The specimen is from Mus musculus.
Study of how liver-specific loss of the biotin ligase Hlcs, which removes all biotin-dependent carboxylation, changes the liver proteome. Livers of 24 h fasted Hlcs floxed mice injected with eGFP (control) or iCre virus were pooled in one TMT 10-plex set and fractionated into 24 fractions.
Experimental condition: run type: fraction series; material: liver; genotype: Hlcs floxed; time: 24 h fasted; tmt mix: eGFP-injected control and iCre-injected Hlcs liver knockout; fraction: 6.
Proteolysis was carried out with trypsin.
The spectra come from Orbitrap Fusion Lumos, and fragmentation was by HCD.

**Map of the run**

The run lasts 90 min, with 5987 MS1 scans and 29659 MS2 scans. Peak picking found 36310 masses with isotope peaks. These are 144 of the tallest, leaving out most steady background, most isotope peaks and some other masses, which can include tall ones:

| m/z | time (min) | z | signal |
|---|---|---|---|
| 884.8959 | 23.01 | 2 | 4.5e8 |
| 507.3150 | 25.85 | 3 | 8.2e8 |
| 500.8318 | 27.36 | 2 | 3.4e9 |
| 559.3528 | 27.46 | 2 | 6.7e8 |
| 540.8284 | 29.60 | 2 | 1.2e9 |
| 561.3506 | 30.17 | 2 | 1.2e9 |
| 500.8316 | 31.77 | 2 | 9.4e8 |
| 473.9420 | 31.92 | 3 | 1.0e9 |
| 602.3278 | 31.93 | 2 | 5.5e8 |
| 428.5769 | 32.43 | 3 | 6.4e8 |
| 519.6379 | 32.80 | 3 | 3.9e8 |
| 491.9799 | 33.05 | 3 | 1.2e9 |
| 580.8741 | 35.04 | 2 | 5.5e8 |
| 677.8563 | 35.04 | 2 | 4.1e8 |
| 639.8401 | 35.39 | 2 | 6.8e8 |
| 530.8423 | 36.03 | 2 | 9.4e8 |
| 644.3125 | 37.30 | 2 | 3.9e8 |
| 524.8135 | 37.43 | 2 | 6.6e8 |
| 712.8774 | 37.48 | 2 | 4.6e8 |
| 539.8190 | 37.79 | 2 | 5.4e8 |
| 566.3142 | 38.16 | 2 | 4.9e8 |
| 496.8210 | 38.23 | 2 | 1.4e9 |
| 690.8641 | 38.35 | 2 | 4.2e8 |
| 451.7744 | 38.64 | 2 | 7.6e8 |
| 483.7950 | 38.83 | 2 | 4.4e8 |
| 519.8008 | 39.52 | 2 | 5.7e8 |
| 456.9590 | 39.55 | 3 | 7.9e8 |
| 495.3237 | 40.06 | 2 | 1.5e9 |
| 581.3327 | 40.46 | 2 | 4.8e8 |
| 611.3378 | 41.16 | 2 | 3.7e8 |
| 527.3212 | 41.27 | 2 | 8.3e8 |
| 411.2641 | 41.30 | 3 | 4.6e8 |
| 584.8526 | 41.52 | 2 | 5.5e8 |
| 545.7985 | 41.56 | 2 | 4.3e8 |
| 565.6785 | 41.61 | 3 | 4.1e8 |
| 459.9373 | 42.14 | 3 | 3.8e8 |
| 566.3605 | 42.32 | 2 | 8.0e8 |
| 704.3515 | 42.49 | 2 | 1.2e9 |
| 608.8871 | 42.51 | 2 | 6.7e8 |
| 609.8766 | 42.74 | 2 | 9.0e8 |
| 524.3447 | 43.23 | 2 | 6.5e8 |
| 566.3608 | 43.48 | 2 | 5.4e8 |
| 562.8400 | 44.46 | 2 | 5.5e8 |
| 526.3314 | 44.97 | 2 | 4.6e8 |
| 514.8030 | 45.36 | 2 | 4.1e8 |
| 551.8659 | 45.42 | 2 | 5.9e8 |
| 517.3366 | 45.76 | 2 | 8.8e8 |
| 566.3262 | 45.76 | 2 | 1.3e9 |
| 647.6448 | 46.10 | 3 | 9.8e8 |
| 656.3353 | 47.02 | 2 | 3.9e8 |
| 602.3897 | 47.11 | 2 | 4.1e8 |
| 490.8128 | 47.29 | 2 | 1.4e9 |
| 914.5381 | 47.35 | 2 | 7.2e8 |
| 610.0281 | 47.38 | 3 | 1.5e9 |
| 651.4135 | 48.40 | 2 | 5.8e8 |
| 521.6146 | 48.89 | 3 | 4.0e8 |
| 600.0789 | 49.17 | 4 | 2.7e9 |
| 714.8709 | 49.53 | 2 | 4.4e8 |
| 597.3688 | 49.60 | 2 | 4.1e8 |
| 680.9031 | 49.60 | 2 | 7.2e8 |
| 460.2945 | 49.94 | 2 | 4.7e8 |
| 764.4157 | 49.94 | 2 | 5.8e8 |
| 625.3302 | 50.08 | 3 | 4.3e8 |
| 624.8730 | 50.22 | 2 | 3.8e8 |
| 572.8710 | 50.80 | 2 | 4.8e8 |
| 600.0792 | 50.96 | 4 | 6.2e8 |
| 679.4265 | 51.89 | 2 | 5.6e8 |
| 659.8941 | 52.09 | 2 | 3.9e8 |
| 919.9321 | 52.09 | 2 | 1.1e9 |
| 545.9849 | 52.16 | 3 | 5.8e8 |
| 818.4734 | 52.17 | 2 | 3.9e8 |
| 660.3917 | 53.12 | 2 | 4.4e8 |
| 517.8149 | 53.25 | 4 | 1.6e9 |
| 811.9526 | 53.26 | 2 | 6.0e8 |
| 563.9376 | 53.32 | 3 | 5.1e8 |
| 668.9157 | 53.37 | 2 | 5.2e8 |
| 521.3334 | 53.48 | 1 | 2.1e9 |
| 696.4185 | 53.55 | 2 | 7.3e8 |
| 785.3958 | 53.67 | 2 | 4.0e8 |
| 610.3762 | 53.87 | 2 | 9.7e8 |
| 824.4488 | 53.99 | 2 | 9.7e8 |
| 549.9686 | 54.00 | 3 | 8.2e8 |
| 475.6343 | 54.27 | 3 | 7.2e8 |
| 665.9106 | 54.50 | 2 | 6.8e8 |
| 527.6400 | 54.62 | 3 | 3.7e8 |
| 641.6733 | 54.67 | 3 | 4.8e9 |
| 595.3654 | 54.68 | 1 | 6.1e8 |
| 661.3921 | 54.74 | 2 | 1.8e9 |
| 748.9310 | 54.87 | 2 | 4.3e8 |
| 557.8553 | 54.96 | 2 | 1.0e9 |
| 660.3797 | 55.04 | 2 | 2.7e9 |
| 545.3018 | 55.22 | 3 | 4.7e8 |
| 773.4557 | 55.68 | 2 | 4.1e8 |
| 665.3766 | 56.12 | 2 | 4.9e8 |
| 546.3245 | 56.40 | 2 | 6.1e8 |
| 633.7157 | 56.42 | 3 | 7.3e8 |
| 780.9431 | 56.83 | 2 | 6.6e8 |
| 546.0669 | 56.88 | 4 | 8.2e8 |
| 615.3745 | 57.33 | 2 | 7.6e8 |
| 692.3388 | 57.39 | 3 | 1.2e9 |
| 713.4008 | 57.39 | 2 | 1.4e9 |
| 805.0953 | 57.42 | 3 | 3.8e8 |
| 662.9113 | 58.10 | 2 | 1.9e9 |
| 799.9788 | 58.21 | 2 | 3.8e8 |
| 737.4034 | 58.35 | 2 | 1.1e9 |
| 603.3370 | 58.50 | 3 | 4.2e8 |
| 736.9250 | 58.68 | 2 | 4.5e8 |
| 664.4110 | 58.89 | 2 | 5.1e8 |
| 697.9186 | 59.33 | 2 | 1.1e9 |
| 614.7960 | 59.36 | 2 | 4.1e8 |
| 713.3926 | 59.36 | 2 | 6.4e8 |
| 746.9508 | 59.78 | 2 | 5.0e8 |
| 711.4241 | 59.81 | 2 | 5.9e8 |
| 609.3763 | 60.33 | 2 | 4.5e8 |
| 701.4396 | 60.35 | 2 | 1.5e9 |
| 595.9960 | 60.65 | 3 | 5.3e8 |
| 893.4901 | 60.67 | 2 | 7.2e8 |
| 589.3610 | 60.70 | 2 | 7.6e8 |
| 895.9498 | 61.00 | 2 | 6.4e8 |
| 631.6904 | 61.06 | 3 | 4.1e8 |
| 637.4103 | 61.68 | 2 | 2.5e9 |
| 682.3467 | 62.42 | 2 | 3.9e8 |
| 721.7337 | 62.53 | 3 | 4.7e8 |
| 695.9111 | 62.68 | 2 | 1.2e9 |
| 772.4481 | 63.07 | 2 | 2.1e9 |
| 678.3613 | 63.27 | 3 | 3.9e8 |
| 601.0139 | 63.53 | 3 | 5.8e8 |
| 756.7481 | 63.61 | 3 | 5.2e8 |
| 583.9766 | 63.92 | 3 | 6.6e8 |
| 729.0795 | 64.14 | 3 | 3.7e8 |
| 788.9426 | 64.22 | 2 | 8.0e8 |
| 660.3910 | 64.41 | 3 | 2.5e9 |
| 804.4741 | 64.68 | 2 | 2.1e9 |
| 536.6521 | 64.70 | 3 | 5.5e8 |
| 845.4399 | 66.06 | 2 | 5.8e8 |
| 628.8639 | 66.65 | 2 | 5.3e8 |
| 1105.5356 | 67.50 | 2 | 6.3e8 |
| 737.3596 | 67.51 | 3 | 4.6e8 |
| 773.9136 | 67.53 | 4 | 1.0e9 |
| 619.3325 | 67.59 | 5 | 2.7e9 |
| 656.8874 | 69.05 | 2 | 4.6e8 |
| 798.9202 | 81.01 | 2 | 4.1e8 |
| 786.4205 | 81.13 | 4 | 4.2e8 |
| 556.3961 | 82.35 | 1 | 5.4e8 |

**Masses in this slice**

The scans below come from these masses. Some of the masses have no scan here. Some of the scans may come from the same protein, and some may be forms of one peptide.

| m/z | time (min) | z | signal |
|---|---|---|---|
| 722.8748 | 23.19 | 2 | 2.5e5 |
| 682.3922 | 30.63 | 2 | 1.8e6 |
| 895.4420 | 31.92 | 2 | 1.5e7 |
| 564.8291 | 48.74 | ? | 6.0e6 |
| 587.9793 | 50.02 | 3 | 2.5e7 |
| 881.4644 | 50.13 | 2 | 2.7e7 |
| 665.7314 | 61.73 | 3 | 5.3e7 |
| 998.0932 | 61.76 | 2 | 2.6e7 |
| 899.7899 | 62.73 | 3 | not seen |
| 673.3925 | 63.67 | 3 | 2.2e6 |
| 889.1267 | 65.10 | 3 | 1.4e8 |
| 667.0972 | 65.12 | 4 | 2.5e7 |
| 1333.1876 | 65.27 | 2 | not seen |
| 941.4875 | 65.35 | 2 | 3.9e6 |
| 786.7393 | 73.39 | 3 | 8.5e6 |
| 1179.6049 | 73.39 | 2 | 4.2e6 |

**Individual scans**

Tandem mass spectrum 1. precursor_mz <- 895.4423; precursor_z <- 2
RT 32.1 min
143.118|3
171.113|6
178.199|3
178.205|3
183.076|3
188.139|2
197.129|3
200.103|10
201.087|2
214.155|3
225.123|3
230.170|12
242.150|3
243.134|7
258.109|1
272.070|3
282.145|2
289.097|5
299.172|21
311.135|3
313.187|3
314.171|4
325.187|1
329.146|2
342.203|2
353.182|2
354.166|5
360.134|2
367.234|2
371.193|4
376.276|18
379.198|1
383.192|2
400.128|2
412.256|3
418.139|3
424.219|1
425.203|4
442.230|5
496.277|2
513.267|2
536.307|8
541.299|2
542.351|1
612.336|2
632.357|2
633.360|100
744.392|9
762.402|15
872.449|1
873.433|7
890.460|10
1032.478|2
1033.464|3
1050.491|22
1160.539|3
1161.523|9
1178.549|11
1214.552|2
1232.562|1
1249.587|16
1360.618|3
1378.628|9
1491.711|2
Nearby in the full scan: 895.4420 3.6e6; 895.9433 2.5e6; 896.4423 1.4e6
Candidate peptides:
- VAQLEAQC(cam)QEPC(cam)K(tmt) [99%]
Protein: Fibrinogen gamma chain (Fgg, Q8VCM7)
Labelled peaks:
- 633.360: y3
- 1050.491: y6
- 299.172: b3
- 376.276: y1
- 1249.587: y8
- 762.402: y4
- 230.170: tag ion
- 1178.549: y7
- 200.103: internal AQ
- 890.460: y5
- 744.392: y4-H2O
- 1161.523: y7-NH3
- 1378.628: y9
- 536.307: y2
- 243.134: internal LE
- 873.433: y5-NH3
- 171.113: b2
- 289.097: internal QC(cam)
- 442.230: internal AQLE
- 371.193: internal QLE
- 314.171: internal LEA
- 311.135: internal EAQ-H2O
- 313.187: internal AQL
- 242.150: internal QL
- 143.118: a2
- 412.256: b4
- 1033.464: y6-NH3
- 214.155: internal QL-CO
- 418.139: internal C(cam)QE
- 225.123: internal LE-H2O
- 1160.539: y7-H2O
- 1360.618: y9-H2O
- 183.076: internal EA-H2O
- 1491.711: y10
- 353.182: internal QLE-H2O
- 400.128: internal C(cam)QE-H2O
- 329.146: internal EAQ
- 541.299: b5
- 1032.478: y6-H2O
- 612.336: b6
- 201.087: internal EA
- 360.134: internal AQC(cam)
- 282.145: b3-NH3
- 258.109: internal QE
- 1232.562: y8-NH3
- 872.449: y5-H2O

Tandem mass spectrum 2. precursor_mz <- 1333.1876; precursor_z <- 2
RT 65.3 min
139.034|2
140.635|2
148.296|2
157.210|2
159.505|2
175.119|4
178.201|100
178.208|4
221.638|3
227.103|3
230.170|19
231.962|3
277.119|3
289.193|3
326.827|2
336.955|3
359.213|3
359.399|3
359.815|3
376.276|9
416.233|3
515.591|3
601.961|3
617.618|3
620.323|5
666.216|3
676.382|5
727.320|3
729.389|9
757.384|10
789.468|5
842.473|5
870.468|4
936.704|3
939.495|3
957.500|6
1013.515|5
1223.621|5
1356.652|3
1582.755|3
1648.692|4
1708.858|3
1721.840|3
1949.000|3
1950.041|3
Candidate peptides:
- (tmt)-EGFGHLSPTGTTEFWLGNEK(tmt) [90%]
Protein: Fibrinogen gamma chain (Fgg, Q8VCM7)
Labelled peaks:
- 230.170: tag ion
- 757.384: b5
- 376.276: y1
- 729.389: a5
- 957.500: b7
- 676.382: y4
- 789.468: y5
- 620.323: b4
- 842.473: a6
- 870.468: b6
- 359.213: b1
- 416.233: b2
- 939.495: b7-H2O

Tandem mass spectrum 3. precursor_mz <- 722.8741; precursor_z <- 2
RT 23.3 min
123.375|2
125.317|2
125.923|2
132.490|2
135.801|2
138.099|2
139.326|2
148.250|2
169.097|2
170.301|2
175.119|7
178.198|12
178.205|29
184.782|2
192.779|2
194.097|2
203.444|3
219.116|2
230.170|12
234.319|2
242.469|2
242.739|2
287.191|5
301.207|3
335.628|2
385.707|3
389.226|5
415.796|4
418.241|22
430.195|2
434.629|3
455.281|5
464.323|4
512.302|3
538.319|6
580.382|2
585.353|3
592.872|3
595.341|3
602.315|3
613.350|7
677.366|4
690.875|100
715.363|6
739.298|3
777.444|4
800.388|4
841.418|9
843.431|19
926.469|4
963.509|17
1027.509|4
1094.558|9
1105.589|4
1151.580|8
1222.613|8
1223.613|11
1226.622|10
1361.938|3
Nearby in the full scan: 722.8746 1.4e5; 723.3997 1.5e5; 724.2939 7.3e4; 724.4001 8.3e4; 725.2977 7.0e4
Candidate peptides:
- (tmt)-GPAM(ox)PAAADAATR [55%]
Protein: Zinc finger protein 511 (Znf511, Q6P0X2), if the peptide is right
Labelled peaks:
- 690.875: precursor-CH4SO^2
- 418.241: y4
- 843.431: y9
- 963.509: b9-CH4SO
- 230.170: tag ion
- 1094.558: y12-CH4SO
- 1151.580: b11-H2O
- 175.119: y1
- 538.319: b4-CH4SO
- 287.191: b1
- 455.281: b3
- 926.469: y10-CH4SO
- 777.444: b7-CH4SO
- 1027.509: b9
- 1105.589: b11-CH4SO
- 602.315: b4

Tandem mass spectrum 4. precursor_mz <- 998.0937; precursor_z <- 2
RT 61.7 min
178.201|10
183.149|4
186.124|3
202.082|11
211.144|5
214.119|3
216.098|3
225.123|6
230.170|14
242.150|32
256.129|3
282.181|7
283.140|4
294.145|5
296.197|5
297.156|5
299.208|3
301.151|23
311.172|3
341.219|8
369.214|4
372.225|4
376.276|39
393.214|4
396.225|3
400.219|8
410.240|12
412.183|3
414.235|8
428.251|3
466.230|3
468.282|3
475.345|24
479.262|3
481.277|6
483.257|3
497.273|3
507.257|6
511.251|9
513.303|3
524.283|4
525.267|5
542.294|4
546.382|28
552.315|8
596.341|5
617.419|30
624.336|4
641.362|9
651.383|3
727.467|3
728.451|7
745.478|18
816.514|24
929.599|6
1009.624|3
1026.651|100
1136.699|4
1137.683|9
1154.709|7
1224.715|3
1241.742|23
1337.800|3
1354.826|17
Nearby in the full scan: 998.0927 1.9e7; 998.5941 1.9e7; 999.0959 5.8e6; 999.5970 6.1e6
Candidate peptides:
- LQVSNVLSQPLAQAAVK(tmt) [99%]
Protein: Dolichyl-diphosphooligosaccharide--protein glycosyltransferase subunit 2 (Rpn2, Q9DBG6)
Labelled peaks:
- 1026.651: y8
- 376.276: y1
- 242.150: b2
- 617.419: y4
- 546.382: y3
- 816.514: y6
- 475.345: y2
- 301.151: internal VSN
- 1241.742: y10
- 745.478: y5
- 1354.826: y11
- 230.170: tag ion
- 410.240: b4-H2O
- 202.082: internal SN
- 1137.683: y9-NH3
- 641.362: b6
- 341.219: b3
- 414.235: internal SNVL
- 400.219: internal VSNV
- 552.315: internal PLAQAA
- 1154.709: y9
- 728.451: y5-NH3
- 282.181: internal PLA
- 481.277: internal PLAQA
- 929.599: y7
- 225.123: b2-NH3
- 211.144: internal PL
- 525.267: b5-NH3
- 283.140: internal VSN-H2O
- 542.294: b5
- 624.336: b6-NH3
- 524.283: b5-H2O
- 183.149: internal PL-CO
- 428.251: b4
- 1009.624: y8-NH3
- 214.119: internal NV
- 186.124: internal NV-CO
- 1224.715: y10-NH3
- 216.098: internal SQ
- 1337.800: y11-NH3

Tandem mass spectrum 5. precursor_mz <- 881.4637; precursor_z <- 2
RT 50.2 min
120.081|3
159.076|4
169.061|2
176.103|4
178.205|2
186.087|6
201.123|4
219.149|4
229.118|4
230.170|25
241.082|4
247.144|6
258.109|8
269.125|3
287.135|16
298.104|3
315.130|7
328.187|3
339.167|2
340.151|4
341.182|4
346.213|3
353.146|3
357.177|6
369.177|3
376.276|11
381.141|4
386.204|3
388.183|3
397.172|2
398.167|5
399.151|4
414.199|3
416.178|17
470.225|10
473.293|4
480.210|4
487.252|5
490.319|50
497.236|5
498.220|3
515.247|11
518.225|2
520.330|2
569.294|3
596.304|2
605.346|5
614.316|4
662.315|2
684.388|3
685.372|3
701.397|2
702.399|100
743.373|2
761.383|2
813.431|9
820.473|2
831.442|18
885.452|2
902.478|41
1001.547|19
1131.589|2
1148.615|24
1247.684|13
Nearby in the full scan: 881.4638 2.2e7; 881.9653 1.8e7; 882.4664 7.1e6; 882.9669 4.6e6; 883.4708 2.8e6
Candidate peptides:
- TGQEVVFVAEPDNK(tmt) [99%]
Protein: Dolichyl-diphosphooligosaccharide--protein glycosyltransferase subunit 2 (Rpn2, Q9DBG6)
Labelled peaks:
- 702.399: y4
- 490.319: y2
- 902.478: y6
- 230.170: tag ion
- 1148.615: y8
- 1001.547: y7
- 831.442: y5
- 416.178: b4
- 287.135: b3
- 1247.684: y9
- 376.276: y1
- 515.247: b5
- 813.431: y5-H2O
- 258.109: internal QE
- 315.130: internal GQE
- 186.087: internal GQ
- 247.144: internal VF
- 357.177: internal QEV
- 487.252: a5
- 497.236: b5-H2O
- 605.346: y3
- 398.167: b4-H2O
- 229.118: internal EV
- 201.123: internal EV-CO
- 399.151: b4-NH3
- 159.076: b2
- 473.293: y2-NH3
- 219.149: internal VF-CO
- 614.316: b6
- 414.199: internal GQEV
- 346.213: internal VVF
- 120.081: immonium F
- 498.220: b5-NH3
- 328.187: internal EVV
- 269.125: b3-H2O
- 684.388: y4-H2O
- 685.372: y4-NH3
- 388.183: a4
- 596.304: b6-H2O
- 761.383: b7
- 339.167: internal QEV-H2O
- 743.373: b7-H2O
- 1131.589: y8-NH3
- 885.452: y6-NH3

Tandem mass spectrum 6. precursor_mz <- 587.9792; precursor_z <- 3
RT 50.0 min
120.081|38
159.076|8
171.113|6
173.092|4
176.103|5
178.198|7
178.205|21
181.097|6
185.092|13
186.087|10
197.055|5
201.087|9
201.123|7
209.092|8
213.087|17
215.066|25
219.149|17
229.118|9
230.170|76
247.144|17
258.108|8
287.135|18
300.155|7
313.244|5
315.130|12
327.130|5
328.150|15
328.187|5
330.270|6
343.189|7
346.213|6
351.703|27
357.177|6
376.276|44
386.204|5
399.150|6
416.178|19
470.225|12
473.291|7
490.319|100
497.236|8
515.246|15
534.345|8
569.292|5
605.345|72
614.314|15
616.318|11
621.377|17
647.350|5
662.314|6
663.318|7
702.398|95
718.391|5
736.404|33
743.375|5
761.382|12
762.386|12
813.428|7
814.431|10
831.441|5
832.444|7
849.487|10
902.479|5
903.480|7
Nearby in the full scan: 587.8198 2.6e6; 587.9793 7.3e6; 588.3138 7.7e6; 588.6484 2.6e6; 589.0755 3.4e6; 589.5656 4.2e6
The same neutral mass as scan 5, in a different charge state and at about the same time. Shared peaks include scan 5's b6, b7, y1, y2, y3, y4, y5 and y6.
Candidate peptides:
- TGQEVVFVAEPDNK(tmt) [99%]
Protein: Dolichyl-diphosphooligosaccharide--protein glycosyltransferase subunit 2 (Rpn2, Q9DBG6)
Labelled peaks:
- 490.319: y2
- 702.398: y4
- 230.170: tag ion
- 605.345: y3
- 376.276: y1
- 120.081: immonium F
- 351.703: y4^2
- 416.178: b4
- 287.135: b3
- 219.149: internal VF-CO
- 213.087: internal PD
- 247.144: internal VF
- 515.246: b5
- 614.314: b6
- 185.092: internal PD-CO
- 761.382: b7
- 315.130: internal GQE
- 186.087: internal GQ
- 201.087: internal AE
- 229.118: internal EV
- 497.236: b5-H2O
- 159.076: b2
- 258.108: internal QE
- 201.123: internal EV-CO
- 300.155: internal VAE
- 343.189: y4-NH3^2
- 473.291: y2-NH3
- 813.428: y5-H2O
- 171.113: internal VA
- 399.150: b4-NH3
- 357.177: internal QEV
- 346.213: internal VVF
- 831.441: y5
- 743.375: b7-H2O
- 902.479: y6
- 328.187: internal EVV
- 327.130: internal PDN
- 173.092: internal AE-CO

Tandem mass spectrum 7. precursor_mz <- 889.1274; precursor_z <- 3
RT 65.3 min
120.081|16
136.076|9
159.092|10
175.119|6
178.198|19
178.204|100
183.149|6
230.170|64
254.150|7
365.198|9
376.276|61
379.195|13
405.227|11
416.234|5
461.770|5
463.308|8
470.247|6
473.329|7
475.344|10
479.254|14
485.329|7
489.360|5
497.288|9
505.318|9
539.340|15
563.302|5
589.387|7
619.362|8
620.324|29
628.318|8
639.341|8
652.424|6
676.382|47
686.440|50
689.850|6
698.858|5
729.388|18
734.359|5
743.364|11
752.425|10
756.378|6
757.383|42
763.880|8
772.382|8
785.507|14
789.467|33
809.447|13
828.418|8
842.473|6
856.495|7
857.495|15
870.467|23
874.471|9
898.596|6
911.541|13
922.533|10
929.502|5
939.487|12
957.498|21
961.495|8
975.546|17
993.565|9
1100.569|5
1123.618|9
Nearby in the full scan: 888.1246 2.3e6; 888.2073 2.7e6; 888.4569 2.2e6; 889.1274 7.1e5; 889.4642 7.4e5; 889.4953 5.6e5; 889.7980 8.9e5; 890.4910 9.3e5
Same neutral mass as scan 2, in a different charge state and at about the same time. Shared peaks include scan 2's b2, b4, b5, b6, b7, y1, y4 and y5.
Candidate peptides:
- (tmt)-EGFGHLSPTGTTEFWLGNEK(tmt) [99%]
Protein: Fibrinogen gamma chain (Fgg, Q8VCM7)
Labelled peaks:
- 230.170: tag ion
- 376.276: y1
- 676.382: y4
- 757.383: b5
- 789.467: y5
- 620.324: b4
- 870.467: b6
- 957.498: b7
- 729.388: a5
- 975.546: y6
- 120.081: immonium F
- 479.254: b7^2
- 379.195: b5^2
- 939.487: b7-H2O
- 159.092: immonium W
- 505.318: y2
- 772.382: b13^2
- 619.362: y3
- 842.473: a6
- 470.247: b7-H2O^2
- 698.858: b12-H2O^2
- 416.234: b2
- 929.502: a7
- 563.302: b3

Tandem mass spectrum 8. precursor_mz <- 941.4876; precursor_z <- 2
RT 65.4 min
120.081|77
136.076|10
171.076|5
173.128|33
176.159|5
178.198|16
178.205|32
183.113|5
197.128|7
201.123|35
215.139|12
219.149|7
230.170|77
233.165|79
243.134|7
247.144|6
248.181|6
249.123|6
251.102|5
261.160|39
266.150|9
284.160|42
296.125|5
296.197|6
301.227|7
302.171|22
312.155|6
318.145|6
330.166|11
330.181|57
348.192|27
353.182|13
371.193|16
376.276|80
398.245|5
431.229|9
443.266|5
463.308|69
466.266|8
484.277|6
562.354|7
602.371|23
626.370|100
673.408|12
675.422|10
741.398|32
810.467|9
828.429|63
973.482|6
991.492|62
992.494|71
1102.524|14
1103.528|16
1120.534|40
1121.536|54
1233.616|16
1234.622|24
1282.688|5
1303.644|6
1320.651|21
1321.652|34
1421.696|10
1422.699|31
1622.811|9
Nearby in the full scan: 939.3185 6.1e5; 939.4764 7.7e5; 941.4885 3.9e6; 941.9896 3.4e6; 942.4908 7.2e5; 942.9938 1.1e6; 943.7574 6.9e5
Candidate peptides: no reliable match

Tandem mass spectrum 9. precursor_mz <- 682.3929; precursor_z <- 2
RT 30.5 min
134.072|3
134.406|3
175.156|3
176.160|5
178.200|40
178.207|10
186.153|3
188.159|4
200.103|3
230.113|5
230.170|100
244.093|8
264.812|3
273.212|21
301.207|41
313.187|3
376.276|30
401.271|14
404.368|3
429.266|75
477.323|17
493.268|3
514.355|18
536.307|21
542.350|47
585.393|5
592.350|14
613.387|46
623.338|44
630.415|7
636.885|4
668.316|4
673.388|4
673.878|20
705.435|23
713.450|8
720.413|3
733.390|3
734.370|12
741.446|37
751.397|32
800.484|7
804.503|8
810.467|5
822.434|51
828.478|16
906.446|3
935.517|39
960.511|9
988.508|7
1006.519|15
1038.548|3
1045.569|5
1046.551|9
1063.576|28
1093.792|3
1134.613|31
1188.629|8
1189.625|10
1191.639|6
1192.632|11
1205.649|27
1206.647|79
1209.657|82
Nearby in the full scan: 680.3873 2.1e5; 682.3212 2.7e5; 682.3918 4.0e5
Candidate peptides:
- (tmt)-AQLAQSC(cam)K(tmt) [99%]
Protein: N-acetylglutamate synthase, mitochondrial (Nags, Q8R4H7)
Labelled peaks:
- 230.170: tag ion
- 429.266: b2
- 822.434: y5
- 542.350: b3
- 613.387: b4
- 623.338: y3
- 301.207: b1
- 935.517: y6
- 741.446: b5
- 751.397: y4
- 376.276: y1
- 1063.576: y7
- 273.212: a1
- 536.307: y2
- 673.878: precursor-NH3^2
- 514.355: a3
- 828.478: b6
- 401.271: a2
- 734.370: y4-NH3
- 1046.551: y7-NH3
- 960.511: a7
- 713.450: a5
- 800.484: a6
- 988.508: b7
- 585.393: a4
- 810.467: b6-H2O
- 1045.569: y7-H2O
- 673.388: precursor-H2O^2
- 313.187: internal QLA
- 733.390: y4-H2O
- 200.103: internal AQ

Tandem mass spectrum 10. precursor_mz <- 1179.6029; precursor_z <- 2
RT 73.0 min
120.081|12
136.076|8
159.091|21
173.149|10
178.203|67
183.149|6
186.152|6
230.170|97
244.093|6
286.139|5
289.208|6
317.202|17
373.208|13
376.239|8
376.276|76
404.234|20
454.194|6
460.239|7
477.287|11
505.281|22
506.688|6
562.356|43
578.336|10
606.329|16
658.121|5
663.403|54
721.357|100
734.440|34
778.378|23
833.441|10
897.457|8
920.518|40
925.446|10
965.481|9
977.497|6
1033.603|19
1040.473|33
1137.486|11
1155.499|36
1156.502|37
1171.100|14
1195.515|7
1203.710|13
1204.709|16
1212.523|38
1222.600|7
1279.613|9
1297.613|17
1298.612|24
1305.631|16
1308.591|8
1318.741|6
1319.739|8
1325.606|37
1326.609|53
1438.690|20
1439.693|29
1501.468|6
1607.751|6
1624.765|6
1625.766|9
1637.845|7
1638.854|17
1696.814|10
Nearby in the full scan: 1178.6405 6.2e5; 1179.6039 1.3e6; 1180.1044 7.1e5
Candidate peptides:
- (tmt)-SSTTN(deam)GFDDGIIWATWK(tmt) [99%]
Protein: Fibrinogen gamma chain (Fgg, Q8VCM7)
Labelled peaks:
- 721.357: b5
- 230.170: tag ion
- 376.276: y1
- 663.403: y3
- 1326.609: b11 13C
- 562.356: y2
- 920.518: y5
- 1212.523: b10
- 1325.606: b11
- 1156.502: b9 13C
- 1155.499: b9
- 734.440: y4
- 1040.473: b8
- 1439.693: b12 13C
- 1298.612: a11 13C
- 778.378: b6
- 505.281: b3
- 159.091: immonium W
- 1438.690: b12
- 404.234: b2
- 1033.603: y6
- 1297.613: a11
- 317.202: b1
- 1204.709: y8 13C
- 606.329: b4
- 1171.100: precursor-NH3^2
- 1203.710: y8
- 120.081: immonium F
- 1137.486: b9-H2O
- 477.287: a3
- 578.336: a4
- 925.446: b7
- 1625.766: b13 13C
- 1319.739: y9 13C
- 376.239: a2
- 1308.591: b11-NH3
- 897.457: a7
- 1637.845: y12
- 289.208: a1
- 1624.765: b13
- 1607.751: b13-NH3
- 1318.741: y9
- 286.139: internal DGI

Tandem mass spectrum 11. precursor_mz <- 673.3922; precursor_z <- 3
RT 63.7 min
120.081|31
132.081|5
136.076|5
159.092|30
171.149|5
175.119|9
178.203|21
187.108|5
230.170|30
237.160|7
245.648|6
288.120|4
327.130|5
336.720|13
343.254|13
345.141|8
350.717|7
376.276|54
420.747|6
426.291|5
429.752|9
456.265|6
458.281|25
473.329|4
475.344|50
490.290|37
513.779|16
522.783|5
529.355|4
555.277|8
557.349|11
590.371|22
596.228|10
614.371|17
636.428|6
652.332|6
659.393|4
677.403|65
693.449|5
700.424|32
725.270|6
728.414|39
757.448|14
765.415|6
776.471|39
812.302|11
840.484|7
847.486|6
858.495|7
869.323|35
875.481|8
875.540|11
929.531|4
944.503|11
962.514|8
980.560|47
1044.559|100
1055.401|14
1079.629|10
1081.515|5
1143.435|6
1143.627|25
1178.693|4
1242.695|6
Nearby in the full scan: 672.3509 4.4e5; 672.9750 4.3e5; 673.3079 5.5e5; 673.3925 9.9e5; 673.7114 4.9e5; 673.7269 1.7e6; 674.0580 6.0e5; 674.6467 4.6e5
Candidate peptides:
- (tmt)-LM(ox)PLGTADVVVSDVK(tmt) [99%]
Protein: Multivesicular body subunit 12A (Mvb12a, Q78HU3)
Labelled peaks:
- 1044.559: b8
- 677.403: y4
- 376.276: y1
- 475.344: y2
- 980.560: b8-CH4SO
- 776.471: y5
- 490.290: b2
- 700.424: b4
- 230.170: tag ion
- 1143.627: b9
- 590.371: y3
- 757.448: b5
- 343.254: b1
- 875.540: y6
- 1079.629: b9-CH4SO
- 555.277: internal PLGTAD
- 345.141: internal GTAD
- 858.495: b6
- 840.484: b6-H2O
- 636.428: b4-CH4SO
- 1242.695: b10
- 187.108: internal VS
- 426.291: b2-CH4SO
- 693.449: b5-CH4SO
- 288.120: internal TAD
- 659.393: y4-H2O
- 929.531: b7
- 1178.693: b10-CH4SO
Likely also present: (tmt)-LDVGNFSWGSEC(cam)C(cam)TR, 3+, precursor 672.98. Ions: y1 175.119, b2 458.281, b3 557.349, y4 596.228, b4 614.371, y5 725.270, b5 728.414, y6 812.302, y7 869.323, b6 875.481, b7 962.514, y8 1055.401

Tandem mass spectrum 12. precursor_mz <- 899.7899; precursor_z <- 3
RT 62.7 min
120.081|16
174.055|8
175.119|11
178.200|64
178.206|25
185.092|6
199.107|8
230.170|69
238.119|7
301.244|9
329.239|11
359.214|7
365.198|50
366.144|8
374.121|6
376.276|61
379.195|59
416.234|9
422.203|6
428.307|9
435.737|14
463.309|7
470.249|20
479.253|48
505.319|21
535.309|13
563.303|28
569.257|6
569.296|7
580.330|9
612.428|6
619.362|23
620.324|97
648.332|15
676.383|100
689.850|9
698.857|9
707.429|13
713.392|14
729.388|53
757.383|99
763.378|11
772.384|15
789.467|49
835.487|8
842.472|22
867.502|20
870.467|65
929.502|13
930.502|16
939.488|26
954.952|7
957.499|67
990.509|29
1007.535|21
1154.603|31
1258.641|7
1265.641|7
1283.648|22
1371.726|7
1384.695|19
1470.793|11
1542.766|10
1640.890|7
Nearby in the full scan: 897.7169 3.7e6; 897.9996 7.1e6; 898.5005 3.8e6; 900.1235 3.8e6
Compared with scan 2, this peptide measures about 31.99 Da heavier. The peaks in common include that scan's b2, b4, b5, b6, b7, y1, y4 and y5.
Candidate peptides:
- (tmt)-EGFGHLSPTGTTEFW(diox)LGNEK(tmt) [90%]
Protein: Fibrinogen gamma chain (Fgg, Q8VCM7)
Labelled peaks:
- 676.383: y4
- 757.383: b5
- 620.324: b4
- 230.170: tag ion
- 957.499: b7
- 870.467: b6
- 376.276: y1
- 379.195: b5^2
- 729.388: a5
- 789.467: y5
- 479.253: b7^2
- 1154.603: y7
- 990.509: y6-NH3
- 563.303: b3
- 939.488: b7-H2O
- 619.362: y3
- 842.472: a6
- 1283.648: y8
- 1007.535: y6
- 505.319: y2
- 470.249: b7-H2O^2
- 1384.695: y9
- 120.081: immonium F
- 772.384: b13^2
- 648.332: b11-H2O^2
- 435.737: b6^2
- 929.502: a7
- 535.309: a3
- 763.378: b13-H2O^2
- 1542.766: y11
- 698.857: b12-H2O^2
- 416.234: b2
- 199.107: internal PT
- 366.144: internal FW(diox)
- 359.214: b1
- 954.952: b15^2
- 569.296: b9-H2O^2
- 1265.641: y8-H2O
- 185.092: internal SP

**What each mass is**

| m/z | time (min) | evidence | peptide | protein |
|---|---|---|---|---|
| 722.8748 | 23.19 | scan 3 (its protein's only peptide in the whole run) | (tmt)-GPAM(ox)PAAADAATR (uncertain) | Znf511, if the peptide is right (rests on one peptide) |
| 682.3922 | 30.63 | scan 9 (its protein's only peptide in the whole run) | (tmt)-AQLAQSC(cam)K(tmt) | Nags (rests on one peptide) |
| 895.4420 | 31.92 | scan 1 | VAQLEAQC(cam)QEPC(cam)K(tmt) | Fgg |
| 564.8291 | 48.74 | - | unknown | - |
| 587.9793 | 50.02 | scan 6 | TGQEVVFVAEPDNK(tmt) | Rpn2 |
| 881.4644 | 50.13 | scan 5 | TGQEVVFVAEPDNK(tmt) | Rpn2 |
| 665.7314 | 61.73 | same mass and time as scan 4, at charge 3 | LQVSNVLSQPLAQAAVK(tmt) | Rpn2 |
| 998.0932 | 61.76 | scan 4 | LQVSNVLSQPLAQAAVK(tmt) | Rpn2 |
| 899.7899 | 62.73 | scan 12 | (tmt)-EGFGHLSPTGTTEFW(diox)LGNEK(tmt) | Fgg |
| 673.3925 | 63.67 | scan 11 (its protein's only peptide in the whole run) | (tmt)-LM(ox)PLGTADVVVSDVK(tmt) | Mvb12a (rests on one peptide) |
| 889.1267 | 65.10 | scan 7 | (tmt)-EGFGHLSPTGTTEFWLGNEK(tmt) | Fgg |
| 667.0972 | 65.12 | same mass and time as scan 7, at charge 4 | (tmt)-EGFGHLSPTGTTEFWLGNEK(tmt) | Fgg |
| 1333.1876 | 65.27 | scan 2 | (tmt)-EGFGHLSPTGTTEFWLGNEK(tmt) | Fgg |
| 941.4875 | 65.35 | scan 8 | unknown | - |
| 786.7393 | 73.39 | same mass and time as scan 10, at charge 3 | (tmt)-SSTTN(deam)GFDDGIIWATWK(tmt) | Fgg |
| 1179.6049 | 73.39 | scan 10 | (tmt)-SSTTN(deam)GFDDGIIWATWK(tmt) | Fgg |

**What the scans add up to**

- Scans 1, 2, 7, 10 and 12: 3 peptides of Fibrinogen gamma chain (Fgg, Q8VCM7). These scans cover residues 153-165, 238-257 and 382-398 of its 436 residues.
- Scans 4, 5 and 6: 2 peptides of Dolichyl-diphosphooligosaccharide--protein glycosyltransferase subunit 2 (Rpn2, Q9DBG6). These scans cover residues 290-306 and 443-456 of its 631 residues.